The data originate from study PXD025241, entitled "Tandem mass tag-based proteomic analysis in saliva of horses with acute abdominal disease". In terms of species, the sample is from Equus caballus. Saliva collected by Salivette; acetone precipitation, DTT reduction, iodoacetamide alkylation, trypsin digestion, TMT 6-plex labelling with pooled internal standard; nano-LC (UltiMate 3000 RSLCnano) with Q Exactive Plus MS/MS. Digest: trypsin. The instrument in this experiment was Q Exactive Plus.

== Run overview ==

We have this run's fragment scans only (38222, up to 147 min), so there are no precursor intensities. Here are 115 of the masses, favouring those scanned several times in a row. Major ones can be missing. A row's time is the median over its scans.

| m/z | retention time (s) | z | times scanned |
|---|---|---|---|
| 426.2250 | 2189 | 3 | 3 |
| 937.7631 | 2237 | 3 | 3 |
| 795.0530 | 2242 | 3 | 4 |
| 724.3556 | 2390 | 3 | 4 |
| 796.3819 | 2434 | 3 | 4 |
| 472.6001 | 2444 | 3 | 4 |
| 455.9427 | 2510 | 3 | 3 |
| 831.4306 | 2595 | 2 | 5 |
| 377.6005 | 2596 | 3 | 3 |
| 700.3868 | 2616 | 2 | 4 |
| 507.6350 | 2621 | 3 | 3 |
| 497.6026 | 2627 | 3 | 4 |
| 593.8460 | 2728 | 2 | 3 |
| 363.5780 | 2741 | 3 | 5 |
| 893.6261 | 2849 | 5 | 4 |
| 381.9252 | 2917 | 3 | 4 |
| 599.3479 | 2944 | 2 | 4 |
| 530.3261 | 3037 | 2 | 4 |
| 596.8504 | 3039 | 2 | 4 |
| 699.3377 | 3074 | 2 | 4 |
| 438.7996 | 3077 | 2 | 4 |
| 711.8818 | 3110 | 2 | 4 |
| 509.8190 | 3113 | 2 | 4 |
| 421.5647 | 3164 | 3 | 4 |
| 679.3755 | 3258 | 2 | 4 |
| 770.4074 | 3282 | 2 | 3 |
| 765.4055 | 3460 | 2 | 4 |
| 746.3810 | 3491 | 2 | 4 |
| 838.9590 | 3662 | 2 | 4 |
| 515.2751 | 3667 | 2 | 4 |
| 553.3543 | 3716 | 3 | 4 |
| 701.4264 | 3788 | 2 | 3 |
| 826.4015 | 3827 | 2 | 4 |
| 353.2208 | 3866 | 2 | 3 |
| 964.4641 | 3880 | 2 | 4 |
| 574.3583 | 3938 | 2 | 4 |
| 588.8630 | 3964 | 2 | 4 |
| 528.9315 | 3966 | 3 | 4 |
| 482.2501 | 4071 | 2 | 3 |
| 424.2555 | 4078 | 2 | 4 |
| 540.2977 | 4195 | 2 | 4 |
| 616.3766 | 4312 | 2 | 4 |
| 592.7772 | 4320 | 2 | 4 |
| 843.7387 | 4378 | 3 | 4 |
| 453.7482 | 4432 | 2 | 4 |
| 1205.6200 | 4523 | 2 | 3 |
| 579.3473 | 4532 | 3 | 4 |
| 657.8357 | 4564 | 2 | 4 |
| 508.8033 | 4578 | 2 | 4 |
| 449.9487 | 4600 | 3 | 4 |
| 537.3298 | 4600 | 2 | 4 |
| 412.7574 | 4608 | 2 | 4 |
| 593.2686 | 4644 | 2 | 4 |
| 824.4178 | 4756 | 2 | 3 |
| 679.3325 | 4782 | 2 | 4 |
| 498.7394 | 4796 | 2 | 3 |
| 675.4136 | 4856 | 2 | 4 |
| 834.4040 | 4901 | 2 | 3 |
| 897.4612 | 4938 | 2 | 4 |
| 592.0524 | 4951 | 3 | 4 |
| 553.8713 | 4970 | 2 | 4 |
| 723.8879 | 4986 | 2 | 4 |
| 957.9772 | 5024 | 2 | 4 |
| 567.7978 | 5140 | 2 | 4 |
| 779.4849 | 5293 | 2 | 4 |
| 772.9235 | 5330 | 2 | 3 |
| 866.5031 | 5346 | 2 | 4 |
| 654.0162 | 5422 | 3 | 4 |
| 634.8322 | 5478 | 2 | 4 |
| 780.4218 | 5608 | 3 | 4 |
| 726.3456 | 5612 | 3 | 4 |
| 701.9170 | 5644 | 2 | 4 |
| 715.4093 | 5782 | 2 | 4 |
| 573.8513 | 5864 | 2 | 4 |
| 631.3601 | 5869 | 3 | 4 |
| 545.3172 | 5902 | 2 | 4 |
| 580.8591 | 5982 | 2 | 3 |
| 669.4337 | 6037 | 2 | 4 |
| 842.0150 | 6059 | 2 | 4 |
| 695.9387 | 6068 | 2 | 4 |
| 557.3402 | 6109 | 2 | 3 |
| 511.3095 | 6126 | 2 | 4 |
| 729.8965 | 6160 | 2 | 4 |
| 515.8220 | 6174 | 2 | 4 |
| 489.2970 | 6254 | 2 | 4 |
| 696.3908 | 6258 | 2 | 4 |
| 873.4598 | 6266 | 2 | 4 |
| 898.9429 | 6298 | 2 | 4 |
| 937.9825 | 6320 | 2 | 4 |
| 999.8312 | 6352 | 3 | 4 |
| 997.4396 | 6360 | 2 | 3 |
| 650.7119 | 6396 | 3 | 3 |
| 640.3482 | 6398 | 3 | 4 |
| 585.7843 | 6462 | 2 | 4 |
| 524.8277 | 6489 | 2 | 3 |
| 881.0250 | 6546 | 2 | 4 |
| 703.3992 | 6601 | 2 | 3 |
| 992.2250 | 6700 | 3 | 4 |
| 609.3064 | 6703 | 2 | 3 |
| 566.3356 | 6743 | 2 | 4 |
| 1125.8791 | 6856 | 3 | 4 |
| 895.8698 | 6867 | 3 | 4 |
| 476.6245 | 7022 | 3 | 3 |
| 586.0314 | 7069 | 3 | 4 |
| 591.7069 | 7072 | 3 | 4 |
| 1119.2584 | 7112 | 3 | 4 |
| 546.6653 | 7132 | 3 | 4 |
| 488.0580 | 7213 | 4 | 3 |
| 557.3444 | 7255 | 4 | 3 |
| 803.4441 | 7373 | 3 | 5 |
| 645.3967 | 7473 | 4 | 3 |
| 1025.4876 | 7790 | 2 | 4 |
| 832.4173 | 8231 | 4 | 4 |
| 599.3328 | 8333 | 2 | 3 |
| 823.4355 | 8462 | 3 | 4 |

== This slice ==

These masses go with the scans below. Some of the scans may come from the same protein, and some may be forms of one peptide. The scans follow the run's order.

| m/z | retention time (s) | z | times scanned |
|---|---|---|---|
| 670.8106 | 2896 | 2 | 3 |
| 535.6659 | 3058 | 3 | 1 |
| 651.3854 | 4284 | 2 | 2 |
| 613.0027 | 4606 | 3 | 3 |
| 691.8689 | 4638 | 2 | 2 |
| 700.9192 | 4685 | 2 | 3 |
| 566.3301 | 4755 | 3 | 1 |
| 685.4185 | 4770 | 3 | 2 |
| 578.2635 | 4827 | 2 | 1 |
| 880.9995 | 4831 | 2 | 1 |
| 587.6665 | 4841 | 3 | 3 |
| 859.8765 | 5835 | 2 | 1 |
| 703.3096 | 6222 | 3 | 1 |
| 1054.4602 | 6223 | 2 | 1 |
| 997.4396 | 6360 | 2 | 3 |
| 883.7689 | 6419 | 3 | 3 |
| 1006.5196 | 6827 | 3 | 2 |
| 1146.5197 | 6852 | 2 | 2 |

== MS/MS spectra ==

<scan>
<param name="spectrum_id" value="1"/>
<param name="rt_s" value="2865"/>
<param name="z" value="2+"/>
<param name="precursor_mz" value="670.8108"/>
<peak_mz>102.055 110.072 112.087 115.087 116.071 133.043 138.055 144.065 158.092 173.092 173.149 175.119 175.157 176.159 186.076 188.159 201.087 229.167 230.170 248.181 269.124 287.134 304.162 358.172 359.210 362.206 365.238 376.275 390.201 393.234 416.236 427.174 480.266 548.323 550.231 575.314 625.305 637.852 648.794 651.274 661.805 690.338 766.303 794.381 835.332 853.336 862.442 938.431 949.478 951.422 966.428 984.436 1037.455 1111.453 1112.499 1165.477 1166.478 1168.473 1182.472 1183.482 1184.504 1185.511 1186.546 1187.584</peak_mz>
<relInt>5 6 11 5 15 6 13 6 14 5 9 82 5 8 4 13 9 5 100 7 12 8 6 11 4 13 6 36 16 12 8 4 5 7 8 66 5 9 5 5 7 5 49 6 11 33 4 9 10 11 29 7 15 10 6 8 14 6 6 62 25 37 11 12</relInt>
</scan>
Match: [TMT6plex]-C[Carbamidomethyl]C[Carbamidomethyl]TDSLAER
Certainty: almost certain, 99%
Next best: none
Source protein: Albumin (ALB, P35747)
Ions assigned: 102.055 (E immonium), 112.087 (R-NH3 immonium), 133.043 (C(cam) immonium), 158.092 (y1-NH3), 173.092 (internal AE-CO), 175.119 (y1), 201.087 (internal AE), 230.170 (intact tag), 287.134 (y2-NH3), 304.162 (y2), 358.172 (y3-NH3), 362.206 (a1), 390.201 (b1), 550.231 (b2), 575.314 (y5), 651.274 (b3), 661.805 (p-H2O^2+), 690.338 (y6), 766.303 (b4), 835.332 (b5-H2O), 853.336 (b5), 938.431 (a6), 951.422 (y8), 966.428 (b6), 1037.455 (b7)

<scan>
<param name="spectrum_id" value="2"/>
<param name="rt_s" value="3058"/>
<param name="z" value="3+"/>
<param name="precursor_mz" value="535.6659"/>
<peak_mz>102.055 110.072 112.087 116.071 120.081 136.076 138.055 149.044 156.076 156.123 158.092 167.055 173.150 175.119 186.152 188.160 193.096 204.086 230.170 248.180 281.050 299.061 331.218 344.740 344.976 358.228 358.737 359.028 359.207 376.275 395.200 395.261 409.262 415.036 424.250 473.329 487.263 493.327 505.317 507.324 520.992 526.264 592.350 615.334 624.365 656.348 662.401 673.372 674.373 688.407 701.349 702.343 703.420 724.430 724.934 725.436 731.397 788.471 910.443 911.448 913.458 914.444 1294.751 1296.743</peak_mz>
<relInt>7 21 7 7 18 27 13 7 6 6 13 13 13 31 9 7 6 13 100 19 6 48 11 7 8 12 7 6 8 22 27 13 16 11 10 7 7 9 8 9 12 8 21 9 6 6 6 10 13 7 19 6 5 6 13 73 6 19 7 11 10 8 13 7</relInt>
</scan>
Match: [TMT6plex]-EK[TMT6plex]TPVSEK[TMT6plex]
Certainty: highly likely, 90%
Next best: none
Source protein: Albumin (ALB, P35747)
Ions assigned: 102.055 (E immonium), 230.170 (intact tag), 331.218 (a1), 358.737 (b2^2+), 376.275 (y1), 409.262 (b3^2+), 505.317 (y2), 507.324 (b5^2+), 592.350 (y3), 788.471 (y5)

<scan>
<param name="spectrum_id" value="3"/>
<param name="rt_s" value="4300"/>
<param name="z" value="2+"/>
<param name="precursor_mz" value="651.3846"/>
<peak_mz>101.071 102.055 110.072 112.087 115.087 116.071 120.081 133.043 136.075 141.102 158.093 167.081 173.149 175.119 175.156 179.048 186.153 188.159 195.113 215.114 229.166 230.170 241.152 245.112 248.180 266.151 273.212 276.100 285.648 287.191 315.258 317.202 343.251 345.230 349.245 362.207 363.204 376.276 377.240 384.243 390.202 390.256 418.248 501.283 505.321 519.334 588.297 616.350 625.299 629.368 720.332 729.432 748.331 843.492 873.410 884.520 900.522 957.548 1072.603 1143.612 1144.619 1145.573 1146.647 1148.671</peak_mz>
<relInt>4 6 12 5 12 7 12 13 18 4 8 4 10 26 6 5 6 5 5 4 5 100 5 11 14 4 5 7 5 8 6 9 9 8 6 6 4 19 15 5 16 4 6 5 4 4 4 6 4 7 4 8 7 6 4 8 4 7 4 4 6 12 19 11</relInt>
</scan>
Match: [TMT6plex]-STPTLVEIGR
Certainty: almost certain, 99%
Next best: none
Source protein: Albumin (ALB, P35747)
Ions assigned: 102.055 (E immonium), 112.087 (R-NH3 immonium), 158.093 (y1-NH3), 175.119 (y1), 215.114 (y2-NH3), 230.170 (intact tag), 317.202 (b1), 390.256 (a2), 418.248 (b2), 616.350 (b4), 729.432 (b5), 884.520 (y8), 957.548 (b7)

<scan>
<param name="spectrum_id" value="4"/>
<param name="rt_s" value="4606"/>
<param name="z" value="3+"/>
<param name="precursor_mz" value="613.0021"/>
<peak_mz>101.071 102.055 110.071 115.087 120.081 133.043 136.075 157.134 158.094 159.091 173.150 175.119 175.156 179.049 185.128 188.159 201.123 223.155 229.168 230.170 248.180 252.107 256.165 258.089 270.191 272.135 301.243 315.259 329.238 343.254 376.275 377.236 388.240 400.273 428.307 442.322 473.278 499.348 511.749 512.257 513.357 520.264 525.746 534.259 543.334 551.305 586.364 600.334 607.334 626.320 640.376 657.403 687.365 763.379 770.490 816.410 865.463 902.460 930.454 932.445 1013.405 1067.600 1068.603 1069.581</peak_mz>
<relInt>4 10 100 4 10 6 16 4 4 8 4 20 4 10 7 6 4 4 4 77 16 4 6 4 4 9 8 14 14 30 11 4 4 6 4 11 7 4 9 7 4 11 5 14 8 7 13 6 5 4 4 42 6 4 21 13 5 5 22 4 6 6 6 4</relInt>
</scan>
Match: [TMT6plex]-LPC[Carbamidomethyl]SENHLALALNR
Certainty: almost certain, 99%
Next best: none
Source protein: Albumin (ALB, P35747)
Ions assigned: 102.055 (E immonium), 110.071 (H immonium), 133.043 (C(cam) immonium), 157.134 (internal LA-CO), 158.094 (y1-NH3), 175.119 (y1), 185.128 (internal LA), 230.170 (intact tag), 252.107 (internal NH), 256.165 (internal ALA), 258.089 (internal PC[Carbamidomethyl]), 272.135 (y2-NH3), 315.259 (a1), 343.254 (b1), 377.236 (y7-NH3^2+), 473.278 (y4), 525.746 (b7-NH3^2+), 534.259 (b7^2+), 586.364 (y5), 600.334 (b3), 626.320 (b9^2+), 640.376 (y6-NH3), 657.403 (y6), 687.365 (b4), 770.490 (y7), 816.410 (b5), 902.460 (a6), 930.454 (b6)

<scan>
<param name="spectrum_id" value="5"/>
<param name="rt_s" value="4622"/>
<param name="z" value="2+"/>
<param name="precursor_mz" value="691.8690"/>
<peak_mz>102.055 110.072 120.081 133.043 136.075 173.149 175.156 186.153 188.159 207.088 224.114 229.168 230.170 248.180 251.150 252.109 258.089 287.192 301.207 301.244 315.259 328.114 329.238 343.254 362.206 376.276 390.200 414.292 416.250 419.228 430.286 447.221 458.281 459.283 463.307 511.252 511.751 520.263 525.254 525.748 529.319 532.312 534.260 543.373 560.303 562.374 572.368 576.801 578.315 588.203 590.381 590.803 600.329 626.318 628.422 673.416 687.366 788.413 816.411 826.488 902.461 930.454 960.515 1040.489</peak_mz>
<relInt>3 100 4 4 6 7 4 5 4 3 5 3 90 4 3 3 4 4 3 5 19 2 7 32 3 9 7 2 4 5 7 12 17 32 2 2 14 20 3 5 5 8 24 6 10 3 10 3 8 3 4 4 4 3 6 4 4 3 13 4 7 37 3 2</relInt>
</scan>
Relative to scan 4, this peptide measures about 454.26 Da lighter. The peaks in common include scan 4's b1, b3, b4, b5, b6, b7^2+ and b9^2+.
Match: [TMT6plex]-LPC[Carbamidomethyl]SENHLAL
Certainty: almost certain, 99%
Next best: none
Source protein: Albumin (ALB, P35747)
Ions assigned: 102.055 (E immonium), 110.072 (H immonium), 133.043 (C(cam) immonium), 230.170 (intact tag), 315.259 (a1), 343.254 (b1), 525.254 (b7-H2O^2+), 525.748 (b7-NH3^2+), 534.260 (b7^2+), 588.203 (internal PC[Carbamidomethyl]SEN), 590.803 (b8^2+), 600.329 (b3), 626.318 (b9^2+), 687.366 (b4), 788.413 (a5), 816.411 (b5), 902.461 (a6), 930.454 (b6), 1040.489 (y9)

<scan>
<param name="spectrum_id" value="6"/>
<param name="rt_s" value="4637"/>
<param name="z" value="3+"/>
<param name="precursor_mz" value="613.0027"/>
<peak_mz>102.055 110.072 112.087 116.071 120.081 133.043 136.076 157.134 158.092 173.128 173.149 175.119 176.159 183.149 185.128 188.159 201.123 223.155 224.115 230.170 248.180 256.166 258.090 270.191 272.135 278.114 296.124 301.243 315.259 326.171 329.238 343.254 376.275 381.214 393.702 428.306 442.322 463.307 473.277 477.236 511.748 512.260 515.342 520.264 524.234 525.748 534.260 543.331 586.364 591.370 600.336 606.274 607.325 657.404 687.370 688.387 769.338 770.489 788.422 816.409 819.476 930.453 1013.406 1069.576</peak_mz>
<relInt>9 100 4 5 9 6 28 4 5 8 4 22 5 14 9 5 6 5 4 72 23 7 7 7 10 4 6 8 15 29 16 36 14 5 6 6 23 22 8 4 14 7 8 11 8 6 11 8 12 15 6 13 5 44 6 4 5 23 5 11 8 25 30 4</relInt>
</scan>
Same precursor as scan 4. The peaks in common include that scan's b5, b6, b7^2+, y1, y4, y5, y6 and y7.
Match: [TMT6plex]-LPC[Carbamidomethyl]SENHLALALNR
Certainty: almost certain, 99%
Next best: none
Source protein: Albumin (ALB, P35747)
Ions assigned: 102.055 (E immonium), 110.072 (H immonium), 112.087 (R-NH3 immonium), 133.043 (C(cam) immonium), 158.092 (y1-NH3), 175.119 (y1), 230.170 (intact tag), 256.166 (internal ALA), 272.135 (y2-NH3), 315.259 (a1), 343.254 (b1), 473.277 (y4), 525.748 (b7-NH3^2+), 534.260 (b7^2+), 586.364 (y5), 600.336 (b3), 607.325 (p-NH3^3+), 657.404 (y6), 687.370 (b4), 770.489 (y7), 816.409 (b5), 930.453 (b6)

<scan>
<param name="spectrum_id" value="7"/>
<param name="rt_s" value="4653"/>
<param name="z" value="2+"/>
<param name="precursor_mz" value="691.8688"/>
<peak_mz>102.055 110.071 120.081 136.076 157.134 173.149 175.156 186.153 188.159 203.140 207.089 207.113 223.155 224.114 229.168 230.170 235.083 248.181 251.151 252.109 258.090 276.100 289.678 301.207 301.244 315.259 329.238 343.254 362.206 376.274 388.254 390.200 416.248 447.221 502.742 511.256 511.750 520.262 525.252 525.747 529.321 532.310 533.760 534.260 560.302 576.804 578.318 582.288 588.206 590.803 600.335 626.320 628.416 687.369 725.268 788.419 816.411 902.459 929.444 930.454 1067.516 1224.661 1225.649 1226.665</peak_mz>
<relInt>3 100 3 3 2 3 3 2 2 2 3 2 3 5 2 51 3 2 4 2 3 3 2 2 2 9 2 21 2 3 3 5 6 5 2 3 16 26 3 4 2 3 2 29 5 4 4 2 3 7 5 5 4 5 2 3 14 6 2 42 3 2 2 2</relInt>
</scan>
Same precursor as scan 5. Recurring here: scan 5's b1, b3, b4, b5, b6, b7^2+, b8^2+ and b9^2+.
Match: [TMT6plex]-LPC[Carbamidomethyl]SENHLAL
Certainty: almost certain, 99%
Next best: none
Source protein: Albumin (ALB, P35747)
Ions assigned: 102.055 (E immonium), 110.071 (H immonium), 203.140 (y2), 223.155 (internal HL-CO), 224.114 (internal NH-CO), 230.170 (intact tag), 251.151 (internal HL), 252.109 (internal NH), 258.090 (internal PC[Carbamidomethyl]), 315.259 (a1), 343.254 (b1), 525.252 (b7-H2O^2+), 525.747 (b7-NH3^2+), 534.260 (b7^2+), 582.288 (b8-NH3^2+), 588.206 (internal PC[Carbamidomethyl]SEN), 590.803 (b8^2+), 600.335 (b3), 626.320 (b9^2+), 687.369 (b4), 725.268 (internal PC[Carbamidomethyl]SENH), 788.419 (a5), 816.411 (b5), 902.459 (a6), 930.454 (b6), 1067.516 (b7)

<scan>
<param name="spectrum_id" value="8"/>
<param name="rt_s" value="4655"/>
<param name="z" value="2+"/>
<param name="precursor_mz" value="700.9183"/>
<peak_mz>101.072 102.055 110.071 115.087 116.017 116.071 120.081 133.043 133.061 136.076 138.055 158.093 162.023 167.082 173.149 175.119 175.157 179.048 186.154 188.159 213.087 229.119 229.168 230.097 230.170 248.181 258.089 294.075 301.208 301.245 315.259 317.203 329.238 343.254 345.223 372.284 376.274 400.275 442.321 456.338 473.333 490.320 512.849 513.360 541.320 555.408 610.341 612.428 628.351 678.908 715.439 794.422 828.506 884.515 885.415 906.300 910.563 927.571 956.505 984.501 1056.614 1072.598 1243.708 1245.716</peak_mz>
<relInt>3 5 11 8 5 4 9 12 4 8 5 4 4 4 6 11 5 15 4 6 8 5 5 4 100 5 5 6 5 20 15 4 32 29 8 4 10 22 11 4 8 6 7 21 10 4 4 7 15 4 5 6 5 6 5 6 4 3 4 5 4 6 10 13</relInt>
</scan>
Against scan 3, the neutral mass is about 99.07 Da heavier. The peaks in common include that scan's y1 and y8. Moved by the same mass: that scan's b5 to 828.506 (b6 here), b7 to 1056.614 (b8 here).
Match: [TMT6plex]-VSTPTLVEIGR
Certainty: almost certain, 99%
Next best: none
Source protein: Albumin (ALB, P35747)
Ions assigned: 102.055 (E immonium), 158.093 (y1-NH3), 175.119 (y1), 230.170 (intact tag), 301.245 (a1), 329.238 (b1), 345.223 (y3), 828.506 (b6), 884.515 (y8), 927.571 (b7), 1056.614 (b8), 1072.598 (y10)

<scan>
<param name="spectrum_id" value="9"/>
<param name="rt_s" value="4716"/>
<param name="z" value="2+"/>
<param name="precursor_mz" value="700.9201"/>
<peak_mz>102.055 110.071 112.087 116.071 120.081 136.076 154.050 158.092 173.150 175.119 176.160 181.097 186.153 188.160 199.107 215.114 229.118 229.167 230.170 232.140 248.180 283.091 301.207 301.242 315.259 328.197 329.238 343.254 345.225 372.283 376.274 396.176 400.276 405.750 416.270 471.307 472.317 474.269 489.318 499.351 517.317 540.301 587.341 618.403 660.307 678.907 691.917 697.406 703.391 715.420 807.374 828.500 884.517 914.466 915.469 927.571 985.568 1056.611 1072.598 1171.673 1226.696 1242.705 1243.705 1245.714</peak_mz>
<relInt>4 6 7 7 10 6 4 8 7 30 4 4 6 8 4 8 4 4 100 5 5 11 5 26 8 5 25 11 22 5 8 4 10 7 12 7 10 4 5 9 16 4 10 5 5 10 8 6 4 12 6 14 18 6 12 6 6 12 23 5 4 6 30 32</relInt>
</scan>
The same precursor as scan 8. Shared peaks include scan 8's b1, b6, b7, b8, y1, y3, y8 and y10.
Match: [TMT6plex]-VSTPTLVEIGR
Certainty: almost certain, 99%
Next best: none
Source protein: Albumin (ALB, P35747)
Ions assigned: 102.055 (E immonium), 112.087 (R-NH3 immonium), 158.092 (y1-NH3), 175.119 (y1), 215.114 (y2-NH3), 230.170 (intact tag), 232.140 (y2), 301.242 (a1), 328.197 (y3-NH3), 329.238 (b1), 345.225 (y3), 416.270 (b2), 474.269 (y4), 489.318 (a3), 517.317 (b3), 540.301 (internal PTLVE), 691.917 (p-H2O^2+), 697.406 (b5-H2O), 715.420 (b5), 828.500 (b6), 884.517 (y8), 927.571 (b7), 985.568 (y9), 1056.611 (b8), 1072.598 (y10)

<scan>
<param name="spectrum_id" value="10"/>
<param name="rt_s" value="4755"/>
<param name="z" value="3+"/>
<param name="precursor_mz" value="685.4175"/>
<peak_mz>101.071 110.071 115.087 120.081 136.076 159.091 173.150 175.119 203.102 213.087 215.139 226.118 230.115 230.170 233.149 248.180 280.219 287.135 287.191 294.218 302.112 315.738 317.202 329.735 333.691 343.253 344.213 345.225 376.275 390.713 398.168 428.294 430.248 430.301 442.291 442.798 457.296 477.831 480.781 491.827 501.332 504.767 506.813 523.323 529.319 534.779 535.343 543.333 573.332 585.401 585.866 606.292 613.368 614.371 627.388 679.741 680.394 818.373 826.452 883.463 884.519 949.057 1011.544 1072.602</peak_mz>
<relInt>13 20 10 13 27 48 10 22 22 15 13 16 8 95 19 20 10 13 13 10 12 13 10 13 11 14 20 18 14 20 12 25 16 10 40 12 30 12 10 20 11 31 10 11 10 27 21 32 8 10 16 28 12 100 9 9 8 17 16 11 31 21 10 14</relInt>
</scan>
Against scan 9, the neutral mass is about 653.41 Da heavier. The peaks in common include scan 9's y1, y3, y8 and y10.
Match: [TMT6plex]-K[TMT6plex]APQVSTPTLVEIGR
Certainty: almost certain, 99%
Next best: none
Source protein: Albumin (ALB, P35747)
Ions assigned: 101.071 (Q immonium), 175.119 (y1), 230.170 (intact tag), 294.218 (b1^2+), 329.735 (b2^2+), 345.225 (y3), 442.291 (b4^2+), 491.827 (b5^2+), 535.343 (b6^2+), 573.332 (y5), 585.866 (b7^2+), 679.741 (p-NH3^3+), 884.519 (y8), 1072.602 (y10)

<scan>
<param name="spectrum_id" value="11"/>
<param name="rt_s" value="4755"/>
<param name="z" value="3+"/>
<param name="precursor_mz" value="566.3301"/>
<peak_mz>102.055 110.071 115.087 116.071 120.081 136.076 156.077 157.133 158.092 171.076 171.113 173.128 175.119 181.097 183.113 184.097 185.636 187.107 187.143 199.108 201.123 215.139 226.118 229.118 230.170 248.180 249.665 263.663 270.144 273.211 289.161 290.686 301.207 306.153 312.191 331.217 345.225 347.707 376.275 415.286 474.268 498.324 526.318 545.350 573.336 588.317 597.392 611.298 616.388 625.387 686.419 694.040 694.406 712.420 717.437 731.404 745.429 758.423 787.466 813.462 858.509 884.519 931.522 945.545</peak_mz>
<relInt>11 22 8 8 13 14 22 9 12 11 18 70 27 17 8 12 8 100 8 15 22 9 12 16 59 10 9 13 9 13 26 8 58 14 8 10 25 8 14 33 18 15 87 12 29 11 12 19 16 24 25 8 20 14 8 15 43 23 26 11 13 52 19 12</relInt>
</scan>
Compared with scan 9, this peptide measures about 296.14 Da heavier. The peaks in common include scan 9's y1, y3, y4 and y8. Moved by the same mass: scan 9's b1 to 625.387 (b4 here), b2 to 712.420 (b5 here), b3 to 813.462 (b6 here).
Match: [TMT6plex]-APQVSTPTLVEIGR
Certainty: almost certain, 99%
Next best: none
Source protein: Albumin (ALB, P35747)
Ions assigned: 102.055 (E immonium), 158.092 (y1-NH3), 175.119 (y1), 230.170 (intact tag), 273.211 (a1), 301.207 (b1), 312.191 (internal PTL), 345.225 (y3), 474.268 (y4), 498.324 (a3), 526.318 (b3), 573.336 (y5), 597.392 (a4), 625.387 (b4), 686.419 (y6), 694.406 (b5-H2O), 712.420 (b5), 787.466 (y7), 813.462 (b6), 884.519 (y8)

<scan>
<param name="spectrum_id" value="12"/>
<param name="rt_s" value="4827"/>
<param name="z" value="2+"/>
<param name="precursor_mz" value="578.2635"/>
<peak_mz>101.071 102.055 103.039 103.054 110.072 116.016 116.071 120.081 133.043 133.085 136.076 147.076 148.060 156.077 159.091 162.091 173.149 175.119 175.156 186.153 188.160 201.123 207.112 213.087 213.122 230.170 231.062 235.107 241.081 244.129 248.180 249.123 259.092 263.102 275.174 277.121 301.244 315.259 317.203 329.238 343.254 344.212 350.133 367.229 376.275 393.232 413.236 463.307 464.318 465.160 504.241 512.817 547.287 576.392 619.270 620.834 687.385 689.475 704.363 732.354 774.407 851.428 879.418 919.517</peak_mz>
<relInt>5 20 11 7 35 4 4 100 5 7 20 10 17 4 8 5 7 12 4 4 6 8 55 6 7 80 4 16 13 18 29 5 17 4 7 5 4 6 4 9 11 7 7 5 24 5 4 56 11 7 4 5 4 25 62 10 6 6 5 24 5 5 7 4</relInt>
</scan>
Match: [TMT6plex]-NC[Carbamidomethyl]DLFEE
Certainty: highly likely, 95%
Next best: none
Source protein: Albumin (ALB, P35747)
Ions assigned: 102.055 (E immonium), 120.081 (F immonium), 133.043 (C(cam) immonium), 148.060 (y1), 230.170 (intact tag), 259.092 (y2-H2O), 344.212 (b1), 504.241 (b2), 619.270 (b3), 704.363 (a4), 732.354 (b4), 851.428 (a5), 879.418 (b5)

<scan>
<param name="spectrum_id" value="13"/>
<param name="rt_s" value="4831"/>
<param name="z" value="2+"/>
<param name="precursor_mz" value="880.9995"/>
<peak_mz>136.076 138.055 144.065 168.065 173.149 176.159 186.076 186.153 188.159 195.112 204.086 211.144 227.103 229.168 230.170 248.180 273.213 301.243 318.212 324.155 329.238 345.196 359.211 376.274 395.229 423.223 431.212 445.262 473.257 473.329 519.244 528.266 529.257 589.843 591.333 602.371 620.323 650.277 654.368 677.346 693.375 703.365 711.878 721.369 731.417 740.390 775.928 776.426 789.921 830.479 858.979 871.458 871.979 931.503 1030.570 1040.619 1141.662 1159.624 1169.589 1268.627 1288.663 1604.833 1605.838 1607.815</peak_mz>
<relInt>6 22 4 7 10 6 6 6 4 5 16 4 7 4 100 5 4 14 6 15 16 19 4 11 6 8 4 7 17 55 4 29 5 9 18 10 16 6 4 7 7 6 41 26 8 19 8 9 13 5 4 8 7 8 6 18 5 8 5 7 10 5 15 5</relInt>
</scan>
Match: [TMT6plex]-DQFTPLVEEPK[TMT6plex]
Certainty: almost certain, 99%
Next best: none
Source protein: Albumin (ALB, P35747)
Ions assigned: 230.170 (intact tag), 345.196 (b1), 376.274 (y1), 445.262 (a2), 473.257 (b2), 473.329 (y2), 602.371 (y3), 620.323 (b3), 693.375 (a4), 703.365 (b4-H2O), 721.369 (b4), 731.417 (y4), 830.479 (y5), 871.979 (p-H2O^2+), 931.503 (b6), 1030.570 (b7), 1040.619 (y7), 1141.662 (y8), 1159.624 (b8), 1288.663 (b9)

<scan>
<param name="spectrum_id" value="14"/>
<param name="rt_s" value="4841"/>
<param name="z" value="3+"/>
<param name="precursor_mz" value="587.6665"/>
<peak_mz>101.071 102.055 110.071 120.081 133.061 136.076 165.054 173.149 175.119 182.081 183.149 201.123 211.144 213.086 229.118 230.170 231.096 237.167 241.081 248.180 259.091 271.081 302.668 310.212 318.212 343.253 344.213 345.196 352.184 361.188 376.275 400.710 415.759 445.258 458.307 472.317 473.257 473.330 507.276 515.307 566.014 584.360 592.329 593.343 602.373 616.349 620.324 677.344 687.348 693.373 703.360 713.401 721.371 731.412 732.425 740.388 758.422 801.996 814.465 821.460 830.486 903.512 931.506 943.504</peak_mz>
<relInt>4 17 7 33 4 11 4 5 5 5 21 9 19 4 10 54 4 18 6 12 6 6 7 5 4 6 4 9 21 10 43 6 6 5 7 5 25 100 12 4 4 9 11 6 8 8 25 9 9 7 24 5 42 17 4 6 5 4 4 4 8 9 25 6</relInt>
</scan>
The same neutral mass as scan 13, in a different charge state and at about the same time. Recurring here: scan 13's b3, b4, b6, y1, y2, y3, y4 and y5.
Match: [TMT6plex]-DQFTPLVEEPK[TMT6plex]
Certainty: almost certain, 99%
Next best: none
Source protein: Albumin (ALB, P35747)
Ions assigned: 101.071 (Q immonium), 102.055 (E immonium), 120.081 (F immonium), 183.149 (internal PL-CO), 201.123 (internal VE-CO), 211.144 (internal PL), 229.118 (internal VE), 230.170 (intact tag), 231.096 (internal EE-CO), 237.167 (y2^2+), 241.081 (internal EE-H2O), 259.091 (internal EE), 310.212 (internal PLV), 345.196 (b1), 376.275 (y1), 445.258 (a2), 473.257 (b2), 473.330 (y2), 584.360 (y3-H2O), 592.329 (a3), 602.373 (y3), 620.324 (b3), 693.373 (a4), 703.360 (b4-H2O), 713.401 (y4-H2O), 721.371 (b4), 731.412 (y4), 830.486 (y5), 903.512 (a6), 931.506 (b6)

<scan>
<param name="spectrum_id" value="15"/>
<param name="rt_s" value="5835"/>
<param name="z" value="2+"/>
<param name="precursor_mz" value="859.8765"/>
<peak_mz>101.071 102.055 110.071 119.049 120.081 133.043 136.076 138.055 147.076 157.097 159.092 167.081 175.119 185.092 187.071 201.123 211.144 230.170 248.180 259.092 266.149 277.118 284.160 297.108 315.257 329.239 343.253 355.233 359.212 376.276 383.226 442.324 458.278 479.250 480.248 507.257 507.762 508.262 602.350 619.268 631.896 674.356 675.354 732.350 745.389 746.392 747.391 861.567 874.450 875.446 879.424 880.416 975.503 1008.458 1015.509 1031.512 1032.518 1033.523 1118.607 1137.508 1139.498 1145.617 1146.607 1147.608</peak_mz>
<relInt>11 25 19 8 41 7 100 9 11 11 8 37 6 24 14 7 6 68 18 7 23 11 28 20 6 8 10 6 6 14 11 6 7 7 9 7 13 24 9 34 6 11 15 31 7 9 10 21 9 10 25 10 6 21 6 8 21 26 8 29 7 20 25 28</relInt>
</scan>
Against scan 12, the neutral mass is about 563.23 Da heavier. Shared peaks include scan 12's b3, b4 and b5.
Match: [TMT6plex]-NC[Carbamidomethyl]DLFEEVGEYD
Certainty: almost certain, 99%
Next best: none
Source protein: Albumin (ALB, P35747)
Ions assigned: 102.055 (E immonium), 120.081 (F immonium), 133.043 (C(cam) immonium), 136.076 (Y immonium), 230.170 (intact tag), 297.108 (y2), 619.268 (b3), 732.350 (b4), 879.424 (b5), 1008.458 (b6), 1137.508 (b7)

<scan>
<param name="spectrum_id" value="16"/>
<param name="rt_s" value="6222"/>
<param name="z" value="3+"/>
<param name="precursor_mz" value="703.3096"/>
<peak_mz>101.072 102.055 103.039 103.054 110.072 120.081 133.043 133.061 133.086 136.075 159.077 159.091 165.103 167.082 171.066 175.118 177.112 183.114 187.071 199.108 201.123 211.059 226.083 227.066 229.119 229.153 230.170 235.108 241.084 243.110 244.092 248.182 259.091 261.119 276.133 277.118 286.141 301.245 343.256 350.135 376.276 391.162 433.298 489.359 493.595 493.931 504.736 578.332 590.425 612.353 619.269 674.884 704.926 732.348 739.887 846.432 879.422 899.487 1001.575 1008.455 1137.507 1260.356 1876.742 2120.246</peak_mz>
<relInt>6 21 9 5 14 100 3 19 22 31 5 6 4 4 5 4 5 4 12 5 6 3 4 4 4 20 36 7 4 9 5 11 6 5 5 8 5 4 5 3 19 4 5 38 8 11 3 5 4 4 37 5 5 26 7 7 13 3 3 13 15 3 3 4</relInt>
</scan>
Against scan 15, this peptide measures about 389.17 Da heavier. Recurring here: scan 15's b3, b4, b5, b6 and b7.
Match: [TMT6plex]-NC[Carbamidomethyl]DLFEEVGEYDFQN
Certainty: almost certain, 99%
Next best: none
Source protein: Albumin (ALB, P35747)
Ions assigned: 101.072 (Q immonium), 102.055 (E immonium), 120.081 (F immonium), 133.043 (C(cam) immonium), 133.061 (y1), 136.075 (Y immonium), 230.170 (intact tag), 243.110 (y2-H2O), 244.092 (y2-NH3), 261.119 (y2), 286.141 (internal EVG), 350.135 (internal GEY), 391.162 (y3-NH3), 619.269 (b3), 732.348 (b4), 879.422 (b5), 1008.455 (b6), 1137.507 (b7)

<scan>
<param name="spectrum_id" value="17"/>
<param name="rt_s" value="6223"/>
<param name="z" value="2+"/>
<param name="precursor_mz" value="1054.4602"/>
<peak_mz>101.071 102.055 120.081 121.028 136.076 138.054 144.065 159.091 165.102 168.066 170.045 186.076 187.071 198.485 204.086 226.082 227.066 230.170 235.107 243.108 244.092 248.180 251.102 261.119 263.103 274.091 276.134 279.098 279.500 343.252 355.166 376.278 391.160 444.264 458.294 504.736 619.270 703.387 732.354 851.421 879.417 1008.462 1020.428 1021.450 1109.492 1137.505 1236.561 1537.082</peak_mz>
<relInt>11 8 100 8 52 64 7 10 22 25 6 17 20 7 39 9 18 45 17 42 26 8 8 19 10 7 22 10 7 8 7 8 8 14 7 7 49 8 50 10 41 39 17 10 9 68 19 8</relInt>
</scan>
Same neutral mass as scan 16, in a different charge state and at about the same time. Recurring here: that scan's b3, b4, b5, b6, b7 and y2.
Match: [TMT6plex]-NC[Carbamidomethyl]DLFEEVGEYDFQN
Certainty: almost certain, 99%
Next best: none
Source protein: Albumin (ALB, P35747)
Ions assigned: 101.071 (Q immonium), 102.055 (E immonium), 120.081 (F immonium), 136.076 (Y immonium), 187.071 (internal GE), 230.170 (intact tag), 235.107 (internal DF-CO), 243.108 (y2-H2O), 244.092 (y2-NH3), 251.102 (internal YD-CO), 261.119 (y2), 263.103 (internal DF), 276.134 (internal FQ), 279.098 (internal YD), 391.160 (y3-NH3), 619.270 (b3), 732.354 (b4), 851.421 (a5), 879.417 (b5), 1008.462 (b6), 1137.505 (b7), 1236.561 (b8)

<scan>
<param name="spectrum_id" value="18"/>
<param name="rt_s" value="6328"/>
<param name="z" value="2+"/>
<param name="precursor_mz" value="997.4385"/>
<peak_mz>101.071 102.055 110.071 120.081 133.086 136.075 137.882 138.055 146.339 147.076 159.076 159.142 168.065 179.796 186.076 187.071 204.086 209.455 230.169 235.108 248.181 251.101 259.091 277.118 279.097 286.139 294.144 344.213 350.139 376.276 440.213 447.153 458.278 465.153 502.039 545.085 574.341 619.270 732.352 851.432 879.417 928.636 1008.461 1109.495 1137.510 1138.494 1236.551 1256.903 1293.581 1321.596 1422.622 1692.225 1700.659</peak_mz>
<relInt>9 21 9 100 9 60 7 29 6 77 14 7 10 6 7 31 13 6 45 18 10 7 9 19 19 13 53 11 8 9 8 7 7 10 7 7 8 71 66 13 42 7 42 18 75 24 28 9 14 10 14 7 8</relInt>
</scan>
Against scan 17, the neutral mass is about 114.04 Da lighter. Shared peaks include that scan's b3, b4, b5, b6 and b7. Moved by the same mass: that scan's y2 to 147.076 (y1 here).
Match: [TMT6plex]-NC[Carbamidomethyl]DLFEEVGEYDFQ
Certainty: almost certain, 99%
Next best: none
Source protein: Albumin (ALB, P35747)
Ions assigned: 101.071 (Q immonium), 102.055 (E immonium), 120.081 (F immonium), 136.075 (Y immonium), 147.076 (y1), 159.076 (internal GE-CO), 187.071 (internal GE), 230.169 (intact tag), 251.101 (internal YD-CO), 259.091 (internal EE), 277.118 (y2-NH3), 279.097 (internal YD), 286.139 (internal EVG), 294.144 (y2), 344.213 (b1), 619.270 (b3), 732.352 (b4), 879.417 (b5), 1008.461 (b6), 1137.510 (b7), 1293.581 (b9), 1422.622 (b10)

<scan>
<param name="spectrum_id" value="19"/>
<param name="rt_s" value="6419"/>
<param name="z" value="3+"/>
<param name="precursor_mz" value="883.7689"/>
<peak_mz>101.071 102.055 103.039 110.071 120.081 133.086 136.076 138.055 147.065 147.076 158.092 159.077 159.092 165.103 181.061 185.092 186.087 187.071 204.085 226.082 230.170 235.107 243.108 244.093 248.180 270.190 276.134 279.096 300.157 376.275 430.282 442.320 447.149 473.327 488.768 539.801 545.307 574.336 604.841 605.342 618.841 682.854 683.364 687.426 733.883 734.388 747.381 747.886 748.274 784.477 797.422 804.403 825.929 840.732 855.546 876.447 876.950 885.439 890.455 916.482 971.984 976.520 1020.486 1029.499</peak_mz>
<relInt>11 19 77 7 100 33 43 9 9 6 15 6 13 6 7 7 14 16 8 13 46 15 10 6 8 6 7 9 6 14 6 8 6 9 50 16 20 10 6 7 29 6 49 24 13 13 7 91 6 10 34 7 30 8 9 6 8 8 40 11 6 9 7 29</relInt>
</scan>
Match: [TMT6plex]-K[TMT6plex]NC[Carbamidomethyl]DLFEEVGEYDFQNAL
Certainty: almost certain, 99%
Next best: none
Source protein: Albumin (ALB, P35747)
Ions assigned: 101.071 (Q immonium), 102.055 (E immonium), 120.081 (F immonium), 136.076 (Y immonium), 158.092 (internal NA-CO), 159.077 (internal GE-CO), 186.087 (internal NA), 187.071 (internal GE), 230.170 (intact tag), 243.108 (internal QN), 276.134 (internal FQ), 279.096 (internal YD), 300.157 (y3-NH3), 488.768 (b4^2+), 545.307 (b5^2+), 618.841 (b6^2+), 683.364 (b7^2+), 747.886 (b8^2+), 797.422 (b9^2+), 825.929 (b10^2+), 890.455 (b11^2+), 971.984 (b12^2+), 976.520 (b4), 1020.486 (b13-H2O^2+), 1029.499 (b13^2+)

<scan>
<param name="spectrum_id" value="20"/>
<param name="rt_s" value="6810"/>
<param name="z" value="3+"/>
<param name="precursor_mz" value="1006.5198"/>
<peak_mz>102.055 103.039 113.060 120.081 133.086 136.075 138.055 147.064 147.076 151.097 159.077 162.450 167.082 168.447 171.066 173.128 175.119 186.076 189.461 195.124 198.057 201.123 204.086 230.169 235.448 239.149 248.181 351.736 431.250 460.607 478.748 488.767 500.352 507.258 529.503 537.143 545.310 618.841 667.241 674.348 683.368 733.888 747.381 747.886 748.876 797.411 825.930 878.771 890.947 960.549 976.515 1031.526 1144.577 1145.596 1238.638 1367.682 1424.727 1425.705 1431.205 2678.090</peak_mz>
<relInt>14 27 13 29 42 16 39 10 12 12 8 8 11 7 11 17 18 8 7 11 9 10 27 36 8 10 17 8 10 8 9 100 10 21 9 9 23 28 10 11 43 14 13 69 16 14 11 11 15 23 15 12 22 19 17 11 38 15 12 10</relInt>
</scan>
Compared with scan 19, the neutral mass is about 368.25 Da heavier. Shared peaks include scan 19's b4, b4^2+, b5^2+, b6^2+, b7^2+, b8^2+, b9^2+ and b10^2+.
Match: [TMT6plex]-K[TMT6plex]NC[Carbamidomethyl]DLFEEVGEYDFQNALIVR
Certainty: almost certain, 99%
Next best: none
Source protein: Albumin (ALB, P35747)
Ions assigned: 102.055 (E immonium), 120.081 (F immonium), 136.075 (Y immonium), 175.119 (y1), 230.169 (intact tag), 431.250 (b3^2+), 488.767 (b4^2+), 500.352 (y4), 545.310 (b5^2+), 618.841 (b6^2+), 674.348 (b7-H2O^2+), 683.368 (b7^2+), 747.886 (b8^2+), 797.411 (b9^2+), 825.930 (b10^2+), 960.549 (y8), 976.515 (b4), 1238.638 (y10), 1367.682 (y11), 1424.727 (y12)

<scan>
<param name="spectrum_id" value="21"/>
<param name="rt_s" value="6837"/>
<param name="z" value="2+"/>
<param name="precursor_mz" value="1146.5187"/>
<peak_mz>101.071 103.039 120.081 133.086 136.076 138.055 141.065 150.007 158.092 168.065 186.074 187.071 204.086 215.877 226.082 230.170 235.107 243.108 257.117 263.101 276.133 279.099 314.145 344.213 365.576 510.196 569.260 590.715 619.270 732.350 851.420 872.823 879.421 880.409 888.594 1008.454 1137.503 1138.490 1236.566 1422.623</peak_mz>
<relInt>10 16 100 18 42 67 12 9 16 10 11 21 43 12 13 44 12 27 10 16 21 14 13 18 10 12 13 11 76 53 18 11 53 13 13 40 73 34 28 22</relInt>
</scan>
Compared with scan 16, this peptide measures about 184.12 Da heavier. Recurring here: scan 16's b3, b4, b5, b6 and b7.
Match: [TMT6plex]-NC[Carbamidomethyl]DLFEEVGEYDFQNAL
Certainty: almost certain, 99%
Next best: none
Source protein: Albumin (ALB, P35747)
Ions assigned: 101.071 (Q immonium), 120.081 (F immonium), 136.076 (Y immonium), 187.071 (internal GE), 230.170 (intact tag), 235.107 (internal DF-CO), 243.108 (internal QN), 263.101 (internal DF), 276.133 (internal FQ), 279.099 (internal YD), 314.145 (internal QNA), 344.213 (b1), 619.270 (b3), 732.350 (b4), 851.420 (a5), 879.421 (b5), 1008.454 (b6), 1137.503 (b7), 1138.490 (y10-NH3), 1236.566 (b8), 1422.623 (b10)

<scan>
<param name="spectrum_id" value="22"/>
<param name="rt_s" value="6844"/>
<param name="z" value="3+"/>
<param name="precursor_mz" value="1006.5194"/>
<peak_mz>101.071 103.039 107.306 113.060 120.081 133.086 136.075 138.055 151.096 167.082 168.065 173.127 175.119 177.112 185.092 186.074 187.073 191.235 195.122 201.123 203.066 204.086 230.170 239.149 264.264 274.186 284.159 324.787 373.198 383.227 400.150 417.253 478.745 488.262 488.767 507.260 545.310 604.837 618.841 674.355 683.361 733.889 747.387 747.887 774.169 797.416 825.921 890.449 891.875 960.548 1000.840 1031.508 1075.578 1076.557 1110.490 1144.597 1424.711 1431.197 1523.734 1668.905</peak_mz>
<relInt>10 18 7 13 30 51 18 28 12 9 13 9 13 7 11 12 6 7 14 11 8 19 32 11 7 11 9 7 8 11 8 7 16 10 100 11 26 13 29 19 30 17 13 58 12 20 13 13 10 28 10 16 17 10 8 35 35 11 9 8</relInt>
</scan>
The same precursor as scan 20. The peaks in common include that scan's b6^2+, b7^2+, b8^2+, b9^2+, b10^2+, y1, y8 and y12.
Match: [TMT6plex]-K[TMT6plex]NC[Carbamidomethyl]DLFEEVGEYDFQNALIVR
Certainty: almost certain, 99%
Next best: none
Source protein: Albumin (ALB, P35747)
Ions assigned: 101.071 (Q immonium), 120.081 (F immonium), 136.075 (Y immonium), 175.119 (y1), 230.170 (intact tag), 274.186 (y2), 488.767 (b4^2+), 545.310 (b5^2+), 618.841 (b6^2+), 674.355 (b7-H2O^2+), 683.361 (b7^2+), 747.887 (b8^2+), 797.416 (b9^2+), 825.921 (b10^2+), 890.449 (b11^2+), 960.548 (y8), 1000.840 (p-NH3^3+), 1075.578 (y9), 1424.711 (y12)

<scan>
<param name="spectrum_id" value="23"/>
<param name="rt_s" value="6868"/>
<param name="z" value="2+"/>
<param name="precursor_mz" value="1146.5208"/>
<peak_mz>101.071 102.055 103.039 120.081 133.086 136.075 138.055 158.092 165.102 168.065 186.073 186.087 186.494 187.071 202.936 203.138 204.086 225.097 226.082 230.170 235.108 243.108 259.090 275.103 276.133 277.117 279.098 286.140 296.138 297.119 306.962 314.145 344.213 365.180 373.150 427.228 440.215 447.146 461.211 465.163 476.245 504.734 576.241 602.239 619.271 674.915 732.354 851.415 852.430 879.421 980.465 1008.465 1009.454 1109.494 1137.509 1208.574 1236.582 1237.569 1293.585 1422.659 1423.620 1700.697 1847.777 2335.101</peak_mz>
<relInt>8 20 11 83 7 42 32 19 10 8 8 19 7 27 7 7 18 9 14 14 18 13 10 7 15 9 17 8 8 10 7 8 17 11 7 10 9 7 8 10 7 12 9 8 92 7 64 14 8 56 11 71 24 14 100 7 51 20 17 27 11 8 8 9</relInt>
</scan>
The same precursor as scan 21. The peaks in common include scan 21's b1, b3, b4, b5, b6, b7 and b8.
Match: [TMT6plex]-NC[Carbamidomethyl]DLFEEVGEYDFQNAL
Certainty: almost certain, 99%
Next best: none
Source protein: Albumin (ALB, P35747)
Ions assigned: 101.071 (Q immonium), 102.055 (E immonium), 120.081 (F immonium), 136.075 (Y immonium), 158.092 (internal NA-CO), 186.087 (internal NA), 187.071 (internal GE), 203.138 (y2), 230.170 (intact tag), 243.108 (internal QN), 259.090 (internal EE), 276.133 (internal FQ), 277.117 (internal FE), 279.098 (internal YD), 286.140 (internal EVG), 314.145 (internal QNA), 344.213 (b1), 427.228 (y4-H2O), 461.211 (internal FQNA), 465.163 (internal GEYD), 476.245 (a2), 602.239 (b3-NH3), 619.271 (b3), 732.354 (b4), 879.421 (b5), 980.465 (a6), 1008.465 (b6), 1137.509 (b7), 1208.574 (a8), 1236.582 (b8), 1293.585 (b9)

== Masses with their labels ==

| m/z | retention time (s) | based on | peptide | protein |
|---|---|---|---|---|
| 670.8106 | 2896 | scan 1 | [TMT6plex]-C[Carbamidomethyl]C[Carbamidomethyl]TDSLAER | ALB |
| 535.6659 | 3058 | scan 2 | [TMT6plex]-EK[TMT6plex]TPVSEK[TMT6plex] | ALB |
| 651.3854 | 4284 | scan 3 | [TMT6plex]-STPTLVEIGR | ALB |
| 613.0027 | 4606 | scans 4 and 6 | [TMT6plex]-LPC[Carbamidomethyl]SENHLALALNR | ALB |
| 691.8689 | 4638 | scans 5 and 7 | [TMT6plex]-LPC[Carbamidomethyl]SENHLAL | ALB |
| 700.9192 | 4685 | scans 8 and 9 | [TMT6plex]-VSTPTLVEIGR | ALB |
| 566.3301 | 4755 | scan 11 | [TMT6plex]-APQVSTPTLVEIGR | ALB |
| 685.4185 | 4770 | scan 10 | [TMT6plex]-K[TMT6plex]APQVSTPTLVEIGR | ALB |
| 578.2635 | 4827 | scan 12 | [TMT6plex]-NC[Carbamidomethyl]DLFEE | ALB |
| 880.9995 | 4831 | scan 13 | [TMT6plex]-DQFTPLVEEPK[TMT6plex] | ALB |
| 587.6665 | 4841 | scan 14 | [TMT6plex]-DQFTPLVEEPK[TMT6plex] | ALB |
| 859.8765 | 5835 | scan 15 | [TMT6plex]-NC[Carbamidomethyl]DLFEEVGEYD | ALB |
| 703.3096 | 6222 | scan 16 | [TMT6plex]-NC[Carbamidomethyl]DLFEEVGEYDFQN | ALB |
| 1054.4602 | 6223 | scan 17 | [TMT6plex]-NC[Carbamidomethyl]DLFEEVGEYDFQN | ALB |
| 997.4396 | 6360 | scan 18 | [TMT6plex]-NC[Carbamidomethyl]DLFEEVGEYDFQ | ALB |
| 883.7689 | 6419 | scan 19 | [TMT6plex]-K[TMT6plex]NC[Carbamidomethyl]DLFEEVGEYDFQNAL | ALB |
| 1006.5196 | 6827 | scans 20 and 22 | [TMT6plex]-K[TMT6plex]NC[Carbamidomethyl]DLFEEVGEYDFQNALIVR | ALB |
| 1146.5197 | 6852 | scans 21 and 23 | [TMT6plex]-NC[Carbamidomethyl]DLFEEVGEYDFQNAL | ALB |

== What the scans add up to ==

- Scans 1, 2, 3, 4, 5, 6, 7, 8, 9, 10, 11, 12, 13, 14, 15, 16, 17, 18, 19, 20, 21, 22 and 23: 16 peptides of Albumin (ALB, P35747). These scans cover residues 398-408, 413-433, 437-451, 469-482, 488-495 and 499-507 of its 607 residues.